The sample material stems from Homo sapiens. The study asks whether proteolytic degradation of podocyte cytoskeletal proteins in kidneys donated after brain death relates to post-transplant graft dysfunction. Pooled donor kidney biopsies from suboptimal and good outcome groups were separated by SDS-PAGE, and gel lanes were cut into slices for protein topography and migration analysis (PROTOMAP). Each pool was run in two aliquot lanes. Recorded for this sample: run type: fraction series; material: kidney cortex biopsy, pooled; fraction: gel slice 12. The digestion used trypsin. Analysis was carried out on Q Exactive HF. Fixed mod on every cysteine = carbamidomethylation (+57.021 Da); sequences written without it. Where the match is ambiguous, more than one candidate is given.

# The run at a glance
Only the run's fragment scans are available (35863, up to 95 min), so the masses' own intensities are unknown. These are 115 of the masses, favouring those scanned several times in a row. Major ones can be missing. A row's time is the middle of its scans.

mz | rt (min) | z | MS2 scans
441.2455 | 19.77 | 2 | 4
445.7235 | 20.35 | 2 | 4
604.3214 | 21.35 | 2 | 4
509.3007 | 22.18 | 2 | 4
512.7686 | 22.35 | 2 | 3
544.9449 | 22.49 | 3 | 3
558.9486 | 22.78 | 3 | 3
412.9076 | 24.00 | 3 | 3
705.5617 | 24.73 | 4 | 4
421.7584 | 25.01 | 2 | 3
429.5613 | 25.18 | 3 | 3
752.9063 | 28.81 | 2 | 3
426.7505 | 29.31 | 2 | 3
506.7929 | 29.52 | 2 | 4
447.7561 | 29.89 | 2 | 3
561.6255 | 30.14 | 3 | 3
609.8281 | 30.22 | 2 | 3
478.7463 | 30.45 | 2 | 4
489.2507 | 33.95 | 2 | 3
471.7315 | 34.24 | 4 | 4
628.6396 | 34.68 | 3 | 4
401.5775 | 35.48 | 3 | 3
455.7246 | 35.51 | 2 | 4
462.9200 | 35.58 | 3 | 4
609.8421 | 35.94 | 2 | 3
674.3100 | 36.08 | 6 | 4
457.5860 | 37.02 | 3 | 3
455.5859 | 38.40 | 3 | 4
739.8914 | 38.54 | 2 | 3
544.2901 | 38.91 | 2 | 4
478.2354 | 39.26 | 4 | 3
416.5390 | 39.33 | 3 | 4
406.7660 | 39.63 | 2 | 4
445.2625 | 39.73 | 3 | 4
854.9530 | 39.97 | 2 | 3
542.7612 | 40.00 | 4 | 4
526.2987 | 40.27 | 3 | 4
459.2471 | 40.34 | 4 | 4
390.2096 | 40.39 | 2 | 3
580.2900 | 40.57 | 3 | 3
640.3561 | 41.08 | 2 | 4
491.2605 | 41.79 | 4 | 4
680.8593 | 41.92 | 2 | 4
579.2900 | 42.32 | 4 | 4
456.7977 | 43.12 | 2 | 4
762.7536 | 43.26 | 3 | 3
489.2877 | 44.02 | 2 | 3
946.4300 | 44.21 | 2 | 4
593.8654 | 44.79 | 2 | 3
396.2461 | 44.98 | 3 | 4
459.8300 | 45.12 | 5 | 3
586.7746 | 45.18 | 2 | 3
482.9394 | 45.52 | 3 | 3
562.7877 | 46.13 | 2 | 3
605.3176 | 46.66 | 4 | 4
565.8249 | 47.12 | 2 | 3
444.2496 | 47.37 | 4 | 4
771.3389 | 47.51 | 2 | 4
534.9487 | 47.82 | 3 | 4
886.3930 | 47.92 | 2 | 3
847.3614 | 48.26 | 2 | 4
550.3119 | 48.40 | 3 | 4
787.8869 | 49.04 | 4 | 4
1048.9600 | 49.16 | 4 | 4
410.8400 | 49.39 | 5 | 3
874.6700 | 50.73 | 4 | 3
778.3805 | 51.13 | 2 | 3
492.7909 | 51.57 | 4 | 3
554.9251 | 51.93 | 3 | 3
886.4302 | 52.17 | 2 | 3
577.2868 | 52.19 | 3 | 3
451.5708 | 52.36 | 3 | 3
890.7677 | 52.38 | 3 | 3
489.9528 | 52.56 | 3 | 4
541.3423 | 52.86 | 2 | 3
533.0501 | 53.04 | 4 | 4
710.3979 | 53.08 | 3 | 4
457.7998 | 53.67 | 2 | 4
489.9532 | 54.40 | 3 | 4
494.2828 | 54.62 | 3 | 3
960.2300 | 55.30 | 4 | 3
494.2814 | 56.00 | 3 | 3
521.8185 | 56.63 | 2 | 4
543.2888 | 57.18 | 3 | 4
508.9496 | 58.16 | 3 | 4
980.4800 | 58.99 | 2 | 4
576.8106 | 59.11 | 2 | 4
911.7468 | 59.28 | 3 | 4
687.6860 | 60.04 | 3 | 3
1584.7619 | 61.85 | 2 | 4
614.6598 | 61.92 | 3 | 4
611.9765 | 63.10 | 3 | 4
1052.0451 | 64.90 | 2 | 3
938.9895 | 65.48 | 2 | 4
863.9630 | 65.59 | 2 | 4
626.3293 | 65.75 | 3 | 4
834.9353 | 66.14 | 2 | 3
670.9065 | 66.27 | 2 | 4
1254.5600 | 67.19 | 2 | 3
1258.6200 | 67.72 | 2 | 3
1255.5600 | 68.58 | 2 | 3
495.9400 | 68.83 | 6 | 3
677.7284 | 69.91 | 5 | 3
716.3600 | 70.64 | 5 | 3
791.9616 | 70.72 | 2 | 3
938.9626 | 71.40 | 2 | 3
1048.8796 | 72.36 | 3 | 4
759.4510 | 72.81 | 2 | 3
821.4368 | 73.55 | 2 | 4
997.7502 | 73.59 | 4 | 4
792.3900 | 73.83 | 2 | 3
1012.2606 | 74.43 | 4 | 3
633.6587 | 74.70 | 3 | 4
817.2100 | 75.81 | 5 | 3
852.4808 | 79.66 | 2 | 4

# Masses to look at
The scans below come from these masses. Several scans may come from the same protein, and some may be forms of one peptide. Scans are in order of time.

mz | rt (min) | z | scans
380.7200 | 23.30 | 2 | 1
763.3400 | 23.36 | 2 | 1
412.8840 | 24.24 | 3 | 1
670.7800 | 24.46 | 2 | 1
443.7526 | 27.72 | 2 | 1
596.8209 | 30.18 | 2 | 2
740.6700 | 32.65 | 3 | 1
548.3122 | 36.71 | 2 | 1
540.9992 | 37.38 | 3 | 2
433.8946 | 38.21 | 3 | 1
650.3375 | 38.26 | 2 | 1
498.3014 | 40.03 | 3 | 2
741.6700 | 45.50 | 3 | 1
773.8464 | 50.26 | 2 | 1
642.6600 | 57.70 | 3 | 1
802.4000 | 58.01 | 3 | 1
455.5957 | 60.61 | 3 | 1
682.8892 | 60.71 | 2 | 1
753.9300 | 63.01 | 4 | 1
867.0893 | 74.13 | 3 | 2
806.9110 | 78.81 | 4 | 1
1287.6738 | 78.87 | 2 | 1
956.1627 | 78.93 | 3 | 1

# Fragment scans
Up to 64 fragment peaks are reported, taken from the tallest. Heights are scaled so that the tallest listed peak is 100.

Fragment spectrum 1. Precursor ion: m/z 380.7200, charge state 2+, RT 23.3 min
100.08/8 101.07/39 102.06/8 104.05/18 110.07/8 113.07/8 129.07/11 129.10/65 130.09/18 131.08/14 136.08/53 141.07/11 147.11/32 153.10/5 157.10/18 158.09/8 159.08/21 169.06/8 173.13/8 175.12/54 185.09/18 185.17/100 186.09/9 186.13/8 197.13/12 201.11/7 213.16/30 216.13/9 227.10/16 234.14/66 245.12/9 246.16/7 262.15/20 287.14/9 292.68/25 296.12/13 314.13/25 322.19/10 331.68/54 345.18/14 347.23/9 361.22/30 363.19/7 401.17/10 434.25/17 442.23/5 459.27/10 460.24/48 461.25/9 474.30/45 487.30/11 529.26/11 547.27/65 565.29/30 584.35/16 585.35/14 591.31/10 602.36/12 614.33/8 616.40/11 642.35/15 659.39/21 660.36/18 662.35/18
Interpretation: TGQLVSR - 99%
Source protein: Mitochondrial potassium channel ATP-binding subunit (ABCB8, Q9NUT2)
Matched peaks:
ion	m/z
y1	175.12
y4	474.30
immonium Q	101.07
y3	361.22
y5-H2O²⁺	292.68
y6	659.39
b2	159.08
y2	262.15
y5-H2O	584.35
y6-NH3	642.35
a2	131.08
y5	602.36
b2-H2O	141.07
y2-NH3	245.12
b3	287.14
y1-NH3	158.09

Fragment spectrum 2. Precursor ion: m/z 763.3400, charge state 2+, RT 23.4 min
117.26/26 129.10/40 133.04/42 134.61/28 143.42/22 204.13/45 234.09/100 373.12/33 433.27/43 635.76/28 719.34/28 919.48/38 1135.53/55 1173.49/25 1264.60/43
Interpretation: CTESEEEEVTKGK - 90%
Source protein: Ubiquitin carboxyl-terminal hydrolase 14 (USP14, P54578)
Matched peaks:
ion	m/z
a2	234.09
y10	1135.53
y2	204.13
y4	433.27
y11	1264.60
a1	133.04
y1-H2O	129.10
y8	919.48
b3-H2O	373.12

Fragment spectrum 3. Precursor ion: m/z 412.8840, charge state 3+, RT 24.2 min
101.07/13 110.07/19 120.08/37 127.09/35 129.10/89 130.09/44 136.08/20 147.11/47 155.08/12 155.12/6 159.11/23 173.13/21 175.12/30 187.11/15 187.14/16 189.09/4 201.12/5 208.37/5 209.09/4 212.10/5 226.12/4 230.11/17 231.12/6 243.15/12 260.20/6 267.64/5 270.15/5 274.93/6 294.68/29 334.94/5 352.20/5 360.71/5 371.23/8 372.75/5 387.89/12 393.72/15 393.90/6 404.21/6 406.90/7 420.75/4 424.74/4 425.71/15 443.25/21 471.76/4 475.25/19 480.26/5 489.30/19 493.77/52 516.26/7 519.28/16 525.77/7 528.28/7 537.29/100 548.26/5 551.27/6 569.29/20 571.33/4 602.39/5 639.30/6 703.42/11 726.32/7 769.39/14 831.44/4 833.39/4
Interpretation: VSTVM[Oxidation]DTVGRR - 99%
Source protein: Complex I assembly factor ACAD9, mitochondrial (ACAD9, Q9H845)
Matched peaks:
ion	m/z
y10-CH4SO²⁺	537.29
y9-CH4SO²⁺	493.77
y1	175.12
y5²⁺	294.68
a2	159.11
y10²⁺	569.29
y8²⁺	475.25
b2	187.11
y7-CH4SO²⁺	393.72
y7²⁺	425.71
y9²⁺	525.77
y6²⁺	352.20
b3-H2O	270.15
y7-NH3	833.39
y5-NH3	571.33

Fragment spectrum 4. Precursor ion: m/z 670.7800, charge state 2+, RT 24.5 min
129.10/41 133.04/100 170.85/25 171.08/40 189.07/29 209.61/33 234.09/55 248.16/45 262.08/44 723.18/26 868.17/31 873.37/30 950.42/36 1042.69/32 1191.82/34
Interpretation: CTESEEEEVTK - 90%
Source protein: Ubiquitin carboxyl-terminal hydrolase 14 (USP14, P54578)
Matched peaks:
ion	m/z
a1	133.04
a2	234.09
y2	248.16
b2	262.08
y1-H2O	129.10
y8	950.42

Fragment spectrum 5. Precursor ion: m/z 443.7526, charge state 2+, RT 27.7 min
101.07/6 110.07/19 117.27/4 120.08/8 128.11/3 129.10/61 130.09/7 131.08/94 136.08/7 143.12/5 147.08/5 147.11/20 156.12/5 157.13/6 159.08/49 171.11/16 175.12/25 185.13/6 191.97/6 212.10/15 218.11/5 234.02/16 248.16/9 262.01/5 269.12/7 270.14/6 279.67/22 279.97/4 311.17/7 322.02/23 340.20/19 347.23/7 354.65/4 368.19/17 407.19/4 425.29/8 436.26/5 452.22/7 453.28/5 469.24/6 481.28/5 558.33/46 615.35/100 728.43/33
Interpretation: SALGPNVTK - 99%
Source protein: Zinc finger CCCH domain-containing protein 15 (ZC3H15, Q8WU90)
Matched peaks:
ion	m/z
y6	615.35
a2	131.08
y1-H2O	129.10
b2	159.08
y5	558.33
y7	728.43
y5²⁺	279.67
y1	147.11
internal GPNV	368.19
internal LG	171.11
internal PN	212.10
y2	248.16
y1-NH3	130.09
b4-H2O	311.17
internal GPN	269.12
y3	347.23
internal AL	185.13
internal AL-CO	157.13
internal LG-CO	143.12

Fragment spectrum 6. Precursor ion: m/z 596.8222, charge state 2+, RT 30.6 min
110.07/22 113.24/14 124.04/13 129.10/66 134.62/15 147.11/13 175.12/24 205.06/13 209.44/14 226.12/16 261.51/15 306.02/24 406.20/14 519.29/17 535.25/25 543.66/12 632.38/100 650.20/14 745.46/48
Interpretation: GM[Oxidation]DKILLSSGR - 99%
Source protein: T-complex protein 1 subunit beta (CCT2, P78371)
Matched peaks:
ion	m/z
y6	632.38
y7	745.46
y1	175.12
y5	519.29
y4	406.20
b2	205.06

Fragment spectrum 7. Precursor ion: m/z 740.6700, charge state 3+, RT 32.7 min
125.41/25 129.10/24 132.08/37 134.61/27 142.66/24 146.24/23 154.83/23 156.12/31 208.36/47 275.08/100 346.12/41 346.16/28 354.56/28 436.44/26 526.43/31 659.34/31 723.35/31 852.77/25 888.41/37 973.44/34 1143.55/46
Interpretation: NCAVSCAGEKGGVAEACPNIR - 90%
Source protein: Tubulin-specific chaperone E (TBCE, Q15813)
Matched peaks:
ion	m/z
b2	275.08
y11	1143.55
b3	346.12
y17²⁺	888.41
y5	659.34

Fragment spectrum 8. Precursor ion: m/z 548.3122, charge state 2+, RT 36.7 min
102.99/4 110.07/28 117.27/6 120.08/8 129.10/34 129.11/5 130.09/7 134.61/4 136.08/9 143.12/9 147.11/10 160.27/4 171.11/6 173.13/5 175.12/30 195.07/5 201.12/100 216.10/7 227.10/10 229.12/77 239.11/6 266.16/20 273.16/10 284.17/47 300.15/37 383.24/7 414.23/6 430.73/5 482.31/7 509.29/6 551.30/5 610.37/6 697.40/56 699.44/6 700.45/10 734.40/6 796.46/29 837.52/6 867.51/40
Interpretation: no reliable match

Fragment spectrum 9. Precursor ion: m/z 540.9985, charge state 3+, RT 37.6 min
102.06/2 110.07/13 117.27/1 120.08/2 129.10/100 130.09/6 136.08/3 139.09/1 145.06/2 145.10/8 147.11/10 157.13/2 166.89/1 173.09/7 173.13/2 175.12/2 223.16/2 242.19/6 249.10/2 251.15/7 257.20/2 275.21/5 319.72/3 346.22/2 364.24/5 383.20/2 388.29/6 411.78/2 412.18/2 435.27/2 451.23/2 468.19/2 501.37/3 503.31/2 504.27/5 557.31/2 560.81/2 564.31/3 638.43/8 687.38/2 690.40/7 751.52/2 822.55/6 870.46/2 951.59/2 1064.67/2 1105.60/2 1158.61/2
Interpretation: LKGSGNLEAIHIIKK - 99%
Source protein: T-complex protein 1 subunit beta (CCT2, P78371)
Matched peaks:
ion	m/z
y1-H2O	129.10
immonium H	110.07
y1	147.11
y5	638.43
y13²⁺	690.40
y3	388.29
y1-NH3	130.09
b2	242.19
y7	822.55
y2	275.21
internal IHI	364.24
y4	501.37
y5²⁺	319.72
immonium E	102.06
b6	557.31
y6	751.52
internal AIHI	435.27
y2-H2O	257.20
y14³⁺	503.31
internal EAIH	451.23
b11²⁺	560.81
y8	951.59
y9	1064.67
b9	870.46
y7²⁺	411.78

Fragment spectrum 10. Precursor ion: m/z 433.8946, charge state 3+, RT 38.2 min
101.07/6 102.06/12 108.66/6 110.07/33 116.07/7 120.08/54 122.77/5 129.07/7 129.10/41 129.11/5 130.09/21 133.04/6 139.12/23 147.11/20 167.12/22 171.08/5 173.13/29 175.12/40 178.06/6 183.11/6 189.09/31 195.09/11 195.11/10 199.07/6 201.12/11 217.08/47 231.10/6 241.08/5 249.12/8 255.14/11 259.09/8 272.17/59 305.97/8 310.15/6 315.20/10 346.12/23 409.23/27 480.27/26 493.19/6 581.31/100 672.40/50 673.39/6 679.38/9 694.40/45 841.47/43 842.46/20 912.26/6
Interpretation: LSEEFLTAHPR - 99%
Source protein: Tubulin-specific chaperone E (TBCE, Q15813)
Matched peaks:
ion	m/z
y5	581.31
y2	272.17
immonium F	120.08
internal SE	217.08
y6	694.40
y7	841.47
y1	175.12
immonium H	110.07
internal SE-CO	189.09
a2	173.13
y3	409.23
y4	480.27
internal SEE	346.12
immonium E	102.06
y2-NH3	255.14
b2	201.12
internal EE	259.09
b2-H2O	183.11
internal EE-CO	231.10
internal SE-H2O	199.07
internal SEEF	493.19
internal TAH	310.15
immonium R	129.11
internal EE-H2O	241.08

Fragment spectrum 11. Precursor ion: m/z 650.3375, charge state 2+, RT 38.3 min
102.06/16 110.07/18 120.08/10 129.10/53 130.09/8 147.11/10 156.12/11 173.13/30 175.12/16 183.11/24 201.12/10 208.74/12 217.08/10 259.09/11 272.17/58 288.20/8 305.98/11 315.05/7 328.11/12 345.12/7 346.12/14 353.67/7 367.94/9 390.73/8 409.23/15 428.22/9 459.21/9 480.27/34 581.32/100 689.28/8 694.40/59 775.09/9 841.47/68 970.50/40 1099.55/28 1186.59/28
The same neutral mass as scan 10, at another charge and at about the same time. Shared peaks include scan 10's b2, y1, y2, y3, y4, y5, y6 and y7.
Interpretation: LSEEFLTAHPR - 99%
Source protein: Tubulin-specific chaperone E (TBCE, Q15813)
Matched peaks:
ion	m/z
y5	581.32
y7	841.47
y6	694.40
y2	272.17
y4	480.27
a2	173.13
y10	1186.59
y9	1099.55
b2-H2O	183.11
immonium H	110.07
y1	175.12
immonium E	102.06
y3	409.23
internal SEE	346.12
internal SEE-H2O	328.11
internal EE	259.09
internal SE	217.08
b2	201.12
immonium F	120.08
b4	459.21

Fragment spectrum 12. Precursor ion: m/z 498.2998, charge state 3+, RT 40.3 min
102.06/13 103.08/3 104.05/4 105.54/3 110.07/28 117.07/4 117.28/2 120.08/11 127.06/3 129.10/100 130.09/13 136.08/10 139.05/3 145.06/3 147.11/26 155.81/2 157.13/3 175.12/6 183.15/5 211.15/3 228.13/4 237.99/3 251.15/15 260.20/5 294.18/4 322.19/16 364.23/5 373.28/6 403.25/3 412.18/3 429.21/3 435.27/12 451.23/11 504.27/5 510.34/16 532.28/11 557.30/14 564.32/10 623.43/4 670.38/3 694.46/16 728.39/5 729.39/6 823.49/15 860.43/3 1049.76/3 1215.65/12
Compared with scan 9, the neutral mass is about 128.10 Da lighter. The peaks in common include scan 9's b6 and y1. Moved by the same mass: scan 9's y3 to 260.20 (y2 here), y4 to 373.28 (y3 here), y5 to 510.34 (y4 here), y6 to 623.43 (y5 here), y7 to 694.46 (y6 here).
Interpretation: LKGSGNLEAIHIIK - 99%
Source protein: T-complex protein 1 subunit beta (CCT2, P78371)
Matched peaks:
ion	m/z
y1-H2O	129.10
immonium H	110.07
y1	147.11
y6	694.46
internal AIH	322.19
y4	510.34
y7	823.49
b6	557.30
immonium E	102.06
y1-NH3	130.09
internal AIHI	435.27
internal EAIH	451.23
y3	373.28
internal IHI	364.23
y2	260.20
y5	623.43
b7	670.38
y7-H2O²⁺	403.25

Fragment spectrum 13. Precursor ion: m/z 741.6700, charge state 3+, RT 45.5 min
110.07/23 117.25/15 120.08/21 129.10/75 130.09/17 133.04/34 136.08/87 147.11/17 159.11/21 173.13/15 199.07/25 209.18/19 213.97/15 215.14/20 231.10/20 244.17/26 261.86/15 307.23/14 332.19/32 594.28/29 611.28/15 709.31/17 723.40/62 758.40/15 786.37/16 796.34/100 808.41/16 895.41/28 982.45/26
Interpretation: ESETTKGAYCLSVSDFDNAK selected as M+1 - 90%
Source protein: Proto-oncogene tyrosine-protein kinase Src (SRC, P12931)
Matched peaks:
ion	m/z
y7	796.34
immonium Y	136.08
y1-H2O	129.10
immonium C(cam)	133.04
y3	332.19
y5	594.28
y8	895.41
y9	982.45
b2-H2O	199.07
immonium F	120.08
internal ET	231.10
y1	147.11
y6	709.31
y1-NH3	130.09
b8-H2O	786.37

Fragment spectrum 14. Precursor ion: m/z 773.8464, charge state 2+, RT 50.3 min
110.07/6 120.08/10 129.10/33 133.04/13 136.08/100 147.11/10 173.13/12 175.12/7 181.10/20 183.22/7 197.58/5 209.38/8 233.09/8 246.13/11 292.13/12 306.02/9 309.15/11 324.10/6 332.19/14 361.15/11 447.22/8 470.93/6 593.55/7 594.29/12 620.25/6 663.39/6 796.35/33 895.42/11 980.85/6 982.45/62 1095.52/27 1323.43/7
Interpretation: GAYCLSVSDFDNAK - 99%
Source protein: Proto-oncogene tyrosine-protein kinase Src (SRC, P12931)
Matched peaks:
ion	m/z
immonium Y	136.08
y9	982.45
y1-H2O	129.10
y7	796.35
y10	1095.52
y3	332.19
immonium C(cam)	133.04
b3	292.13
y5	594.29
internal CLS	361.15
y8	895.42
immonium F	120.08
y1	147.11
y4	447.22
internal YC	324.10

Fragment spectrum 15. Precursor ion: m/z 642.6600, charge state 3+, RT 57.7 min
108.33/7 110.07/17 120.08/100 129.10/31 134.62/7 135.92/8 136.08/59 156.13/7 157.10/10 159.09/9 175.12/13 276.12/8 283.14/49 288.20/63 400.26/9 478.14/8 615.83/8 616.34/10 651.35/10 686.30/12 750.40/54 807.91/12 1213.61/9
Interpretation: FYDPTAGVVMLDGRDLR selected as M+1 - 90%
Source protein: Mitochondrial potassium channel ATP-binding subunit (ABCB8, Q9NUT2)
Matched peaks:
ion	m/z
immonium F	120.08
y2	288.20
immonium Y	136.08
y14²⁺	750.40
a2	283.14
internal GV-CO	129.10
y1	175.12
y15²⁺	807.91
internal GV	157.10
y5	616.34
y12²⁺	651.35
y11-NH3	1213.61
y11²⁺	615.83

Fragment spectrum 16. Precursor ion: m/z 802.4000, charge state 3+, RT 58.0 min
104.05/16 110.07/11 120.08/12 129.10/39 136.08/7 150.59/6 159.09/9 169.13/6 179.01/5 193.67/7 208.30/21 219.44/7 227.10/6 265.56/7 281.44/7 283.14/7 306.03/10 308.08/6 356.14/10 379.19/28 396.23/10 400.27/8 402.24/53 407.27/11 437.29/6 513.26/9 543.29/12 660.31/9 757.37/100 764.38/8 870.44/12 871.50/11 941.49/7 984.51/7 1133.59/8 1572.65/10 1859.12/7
Interpretation: IKNGMTLLMMGSADALPEEPSAK selected as M+1 - 85% / something unlisted - 15%
Source protein: Ubiquitin carboxyl-terminal hydrolase 14 (USP14, P54578)
Matched peaks:
ion	m/z
y7	757.37
y4	402.24
y1-H2O	129.10
y7²⁺	379.19
immonium M	104.05
y8	870.44
b8	871.50
internal PEE	356.14
b4-NH3	396.23
y6	660.31
y5-H2O	513.26
b10	1133.59
y9	941.49
internal PE	227.10

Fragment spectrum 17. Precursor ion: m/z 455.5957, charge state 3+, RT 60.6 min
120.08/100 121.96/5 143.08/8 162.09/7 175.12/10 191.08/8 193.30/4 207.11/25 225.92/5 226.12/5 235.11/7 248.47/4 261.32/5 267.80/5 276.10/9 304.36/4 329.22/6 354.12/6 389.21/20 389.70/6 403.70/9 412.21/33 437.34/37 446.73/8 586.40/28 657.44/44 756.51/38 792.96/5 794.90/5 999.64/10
Interpretation: FSMGSVVAGLLKR - 99%
Source protein: Complex I assembly factor ACAD9, mitochondrial (ACAD9, Q9H845)
Matched peaks:
ion	m/z
immonium F	120.08
y6	657.44
y7	756.51
y5	586.40
a2	207.11
y10	999.64
y1	175.12
internal SMG	276.10
b2	235.11
y6²⁺	329.22

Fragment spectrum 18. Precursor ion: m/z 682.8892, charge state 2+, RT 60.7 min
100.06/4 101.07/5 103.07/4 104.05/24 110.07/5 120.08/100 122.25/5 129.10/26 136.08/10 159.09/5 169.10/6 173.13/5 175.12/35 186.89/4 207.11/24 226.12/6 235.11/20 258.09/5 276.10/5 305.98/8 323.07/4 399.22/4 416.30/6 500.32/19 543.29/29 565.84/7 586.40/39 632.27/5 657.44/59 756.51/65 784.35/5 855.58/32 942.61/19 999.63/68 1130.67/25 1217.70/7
Same neutral mass as scan 17, in a different charge state and at about the same time. The peaks in common include that scan's b2, y1, y5, y6, y7 and y10.
Interpretation: FSMGSVVAGLLKR - 99%
Source protein: Complex I assembly factor ACAD9, mitochondrial (ACAD9, Q9H845)
Matched peaks:
ion	m/z
immonium F	120.08
y10	999.63
y7	756.51
y6	657.44
y5	586.40
y1	175.12
y8	855.58
y11	1130.67
a2	207.11
immonium M	104.05
b2	235.11
y10²⁺	500.32
y9	942.61
y12	1217.70
y11²⁺	565.84
y3	416.30
internal SMG	276.10
internal SMG-H2O	258.09

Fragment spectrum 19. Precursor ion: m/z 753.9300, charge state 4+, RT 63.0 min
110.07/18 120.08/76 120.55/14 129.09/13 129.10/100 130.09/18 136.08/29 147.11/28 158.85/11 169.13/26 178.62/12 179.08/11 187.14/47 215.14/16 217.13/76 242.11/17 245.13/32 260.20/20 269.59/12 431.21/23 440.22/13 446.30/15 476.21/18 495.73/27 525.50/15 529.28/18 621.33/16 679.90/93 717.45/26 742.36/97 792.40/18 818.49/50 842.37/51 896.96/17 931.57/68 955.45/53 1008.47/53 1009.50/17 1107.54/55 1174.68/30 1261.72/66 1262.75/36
Interpretation: HLEVLNVSENKLKFPSGSVLTGTLSVLK selected as M+3 - 45% / HLEVLNVSEN[Deamidated]KLKFPSGSVLTGTLSVLK selected as M+2 - 25% / HLEVLN[Deamidated]VSENKLKFPSGSVLTGTLSVLK selected as M+2 - 20%
Deamidation and a 13C precursor both add about 1 Da.
Source protein: Tubulin-specific chaperone E (TBCE, Q15813)
Matched peaks (best match):
ion	m/z
y1-H2O	129.10
y14²⁺	679.90
immonium F	120.08
y9	931.57
y13	1261.72
y8	818.49
y12	1174.68
y1	147.11
y7	717.45
y2	260.20
immonium H	110.07
y1-NH3	130.09
internal PSG	242.11
y4-NH3²⁺	215.14
y4	446.30

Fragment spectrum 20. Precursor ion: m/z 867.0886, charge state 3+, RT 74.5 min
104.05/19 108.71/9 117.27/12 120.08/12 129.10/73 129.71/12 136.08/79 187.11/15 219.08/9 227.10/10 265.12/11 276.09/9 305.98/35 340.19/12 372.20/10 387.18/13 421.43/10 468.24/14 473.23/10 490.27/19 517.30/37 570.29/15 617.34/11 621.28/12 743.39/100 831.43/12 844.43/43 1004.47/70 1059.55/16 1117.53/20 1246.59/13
Interpretation: DVKFPLMLDMYELCTPELQEK - 90%
Source protein: Ubiquitin carboxyl-terminal hydrolase 14 (USP14, P54578)
Matched peaks:
ion	m/z
y6	743.39
immonium Y	136.08
y1-H2O	129.10
y8	1004.47
y7	844.43
y4	517.30
immonium M	104.05
b4	490.27
b9	1059.55
a2	187.11
b5-NH3	570.29
internal PELQ	468.24
y10	1246.59
y3-NH3	387.18
immonium F	120.08
internal PEL	340.19
b7	831.43
y6²⁺	372.20
internal PE	227.10

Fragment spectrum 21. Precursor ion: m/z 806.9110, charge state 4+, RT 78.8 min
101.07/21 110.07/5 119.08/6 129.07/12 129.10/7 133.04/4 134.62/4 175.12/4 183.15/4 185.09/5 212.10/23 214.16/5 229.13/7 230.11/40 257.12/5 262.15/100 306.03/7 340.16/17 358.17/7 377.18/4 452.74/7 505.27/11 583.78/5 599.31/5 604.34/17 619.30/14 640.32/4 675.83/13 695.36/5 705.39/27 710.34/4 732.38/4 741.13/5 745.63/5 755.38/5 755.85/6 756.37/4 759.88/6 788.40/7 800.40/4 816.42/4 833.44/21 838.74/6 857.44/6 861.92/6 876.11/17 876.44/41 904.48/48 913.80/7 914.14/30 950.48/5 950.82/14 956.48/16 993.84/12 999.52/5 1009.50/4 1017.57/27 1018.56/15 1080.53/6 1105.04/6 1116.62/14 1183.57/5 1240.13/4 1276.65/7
Interpretation: GATQQILDEAERSLHDALCVLAQTVKDSR - 99%
Source protein: T-complex protein 1 subunit beta (CCT2, P78371)
Matched peaks:
ion	m/z
y2	262.15
y8	904.48
y23³⁺ isotope	876.44
b3	230.11
y9	1017.57
y6	705.39
b3-H2O	212.10
y7	833.44
a2	101.07
y23³⁺	876.11
b4-H2O	340.16
y5	604.34
b9	956.48
y10	1116.62
b2	129.07
y4	505.27
internal QQ-CO	229.13
y24³⁺	913.80
y14²⁺	788.40
y11	1276.65
b4	358.17
y8²⁺	452.74
internal QQ	257.12
immonium H	110.07
b6	599.31
b10-H2O	1009.50
y1	175.12
y3	377.18
y7-NH3	816.42
immonium C(cam)	133.04

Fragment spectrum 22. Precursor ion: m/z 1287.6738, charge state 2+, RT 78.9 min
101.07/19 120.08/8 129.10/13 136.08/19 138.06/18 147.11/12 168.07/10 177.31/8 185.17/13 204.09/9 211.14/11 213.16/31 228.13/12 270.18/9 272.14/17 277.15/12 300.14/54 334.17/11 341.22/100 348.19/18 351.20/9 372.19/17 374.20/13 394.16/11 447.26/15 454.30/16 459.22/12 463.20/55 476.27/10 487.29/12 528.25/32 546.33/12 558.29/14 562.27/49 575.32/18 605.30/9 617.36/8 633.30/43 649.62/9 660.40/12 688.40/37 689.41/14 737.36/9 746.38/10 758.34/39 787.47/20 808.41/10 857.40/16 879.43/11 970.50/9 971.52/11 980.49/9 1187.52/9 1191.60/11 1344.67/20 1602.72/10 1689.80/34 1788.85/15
Interpretation: LVQLYAVVSEEPIYIVTEYMSK - 99%
Source protein: Proto-oncogene tyrosine-protein kinase Src (SRC, P12931)
Matched peaks:
ion	m/z
b3	341.22
y6	758.34
b6	688.40
y4	528.25
b2	213.16
b7	787.47
immonium Y	136.08
immonium Q	101.07
internal LYA	348.19
b4	454.30
y7	857.40
internal LYAV	447.26
y1-H2O	129.10
a2	185.17
internal PIY	374.20
y1	147.11
internal PIYI	487.29
internal YAV	334.17
internal TEY	394.16
y8	970.50
b5	617.36

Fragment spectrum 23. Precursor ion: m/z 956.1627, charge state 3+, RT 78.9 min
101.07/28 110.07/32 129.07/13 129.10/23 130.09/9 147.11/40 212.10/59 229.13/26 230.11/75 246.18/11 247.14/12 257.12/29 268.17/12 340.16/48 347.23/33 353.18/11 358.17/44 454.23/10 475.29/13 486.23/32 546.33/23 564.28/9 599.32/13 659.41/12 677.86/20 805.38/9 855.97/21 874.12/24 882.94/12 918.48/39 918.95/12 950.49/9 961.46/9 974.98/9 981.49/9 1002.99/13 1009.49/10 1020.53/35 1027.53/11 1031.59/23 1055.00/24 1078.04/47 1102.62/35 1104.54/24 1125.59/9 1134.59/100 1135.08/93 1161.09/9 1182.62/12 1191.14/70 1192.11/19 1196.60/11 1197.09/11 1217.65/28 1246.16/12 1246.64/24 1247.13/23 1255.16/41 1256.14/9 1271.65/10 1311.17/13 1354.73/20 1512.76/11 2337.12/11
Relative to scan 21, the neutral mass is about 358.15 Da lighter. Shared peaks include scan 21's b2, b3, b4 and b6. Moved by the same mass: that scan's y7 to 475.29 (y4 here), y8 to 546.33 (y5 here), y9 to 659.41 (y6 here).
Interpretation: GATQQILDEAERSLHDALCVLAQTVK - 99%
Source protein: T-complex protein 1 subunit beta (CCT2, P78371)
Matched peaks:
ion	m/z
y20²⁺	1134.59
b3	230.11
y21²⁺	1191.14
b3-H2O	212.10
b4-H2O	340.16
y19²⁺	1078.04
b4	358.17
y22²⁺	1255.16
y1	147.11
y10	1102.62
y18²⁺	1020.53
y3	347.23
immonium H	110.07
b5	486.23
internal QQ	257.12
a2	101.07
y11	1217.65
internal QQ-CO	229.13
b19²⁺	1055.00
b20²⁺	1104.54
y22-NH3²⁺	1246.64
y9	1031.59
y5	546.33
y1-H2O	129.10
y15²⁺	855.97
y12	1354.73
y12²⁺	677.86
y4	475.29
b2	129.07
b24²⁺	1311.17
b6	599.32
y21-NH3²⁺	1182.62
y22-H2O²⁺	1246.16
b16²⁺	882.94
y6	659.41
y2	246.18
b14	1512.76
b22²⁺	1196.60
b10-H2O	1009.49
b21²⁺	1161.09
y20-H2O²⁺	1125.59
parent-NH3³⁺	950.49
b18²⁺	974.98
y1-NH3	130.09

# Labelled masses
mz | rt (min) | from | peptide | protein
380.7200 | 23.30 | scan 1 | TGQLVSR | ABCB8
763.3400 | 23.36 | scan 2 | CTESEEEEVTKGK | USP14
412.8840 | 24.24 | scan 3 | VSTVM[Oxidation]DTVGRR | ACAD9
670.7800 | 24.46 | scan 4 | CTESEEEEVTK | USP14
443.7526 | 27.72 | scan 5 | SALGPNVTK | ZC3H15
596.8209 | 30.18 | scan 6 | GM[Oxidation]DKILLSSGR | CCT2
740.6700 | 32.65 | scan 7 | NCAVSCAGEKGGVAEACPNIR | TBCE
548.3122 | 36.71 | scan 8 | unlabelled | -
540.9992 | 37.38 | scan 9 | LKGSGNLEAIHIIKK | CCT2
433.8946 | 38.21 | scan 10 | LSEEFLTAHPR | TBCE
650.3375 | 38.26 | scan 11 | LSEEFLTAHPR | TBCE
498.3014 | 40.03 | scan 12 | LKGSGNLEAIHIIK | CCT2
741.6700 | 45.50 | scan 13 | ESETTKGAYCLSVSDFDNAK selected as M+1 | SRC
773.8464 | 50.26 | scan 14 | GAYCLSVSDFDNAK | SRC
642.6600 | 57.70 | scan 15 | FYDPTAGVVMLDGRDLR selected as M+1 | ABCB8
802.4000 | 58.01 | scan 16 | IKNGMTLLMMGSADALPEEPSAK selected as M+1 | USP14
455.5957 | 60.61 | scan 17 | FSMGSVVAGLLKR | ACAD9
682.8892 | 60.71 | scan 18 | FSMGSVVAGLLKR | ACAD9
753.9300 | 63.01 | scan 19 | HLEVLNVSENKLKFPSGSVLTGTLSVLK selected as M+3 (uncertain) | TBCE
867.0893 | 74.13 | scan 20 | DVKFPLMLDMYELCTPELQEK | USP14
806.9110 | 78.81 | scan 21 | GATQQILDEAERSLHDALCVLAQTVKDSR | CCT2
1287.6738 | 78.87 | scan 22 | LVQLYAVVSEEPIYIVTEYMSK | SRC
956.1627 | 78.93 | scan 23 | GATQQILDEAERSLHDALCVLAQTVK | CCT2

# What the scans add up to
- Scans 1 and 15: 2 peptides of Mitochondrial potassium channel ATP-binding subunit (ABCB8, Q9NUT2). These scans cover residues 248-254 and 523-539 of its 735 residues.
- Scans 2, 4, 16 and 20: 4 peptides of Ubiquitin carboxyl-terminal hydrolase 14 (USP14, P54578). These scans cover residues 63-85, 257-269 and 346-366 of its 494 residues.
- Scans 3, 17 and 18: 2 peptides of Complex I assembly factor ACAD9, mitochondrial (ACAD9, Q9H845). These scans cover residues 305-317 and 460-470 of its 621 residues.
- Scans 6, 9, 12, 21 and 23: 5 peptides of T-complex protein 1 subunit beta (CCT2, P78371). These scans cover residues 47-57, 190-204 and 377-405 of its 535 residues.
- Scans 7, 10, 11 and 19: 3 peptides of Tubulin-specific chaperone E (TBCE, Q15813). These scans cover residues 136-156, 180-207 and 407-417 of its 527 residues.
- Scans 13, 14 and 22: 3 peptides of Proto-oncogene tyrosine-protein kinase Src (SRC, P12931). These scans cover residues 179-198 and 325-346 of its 536 residues.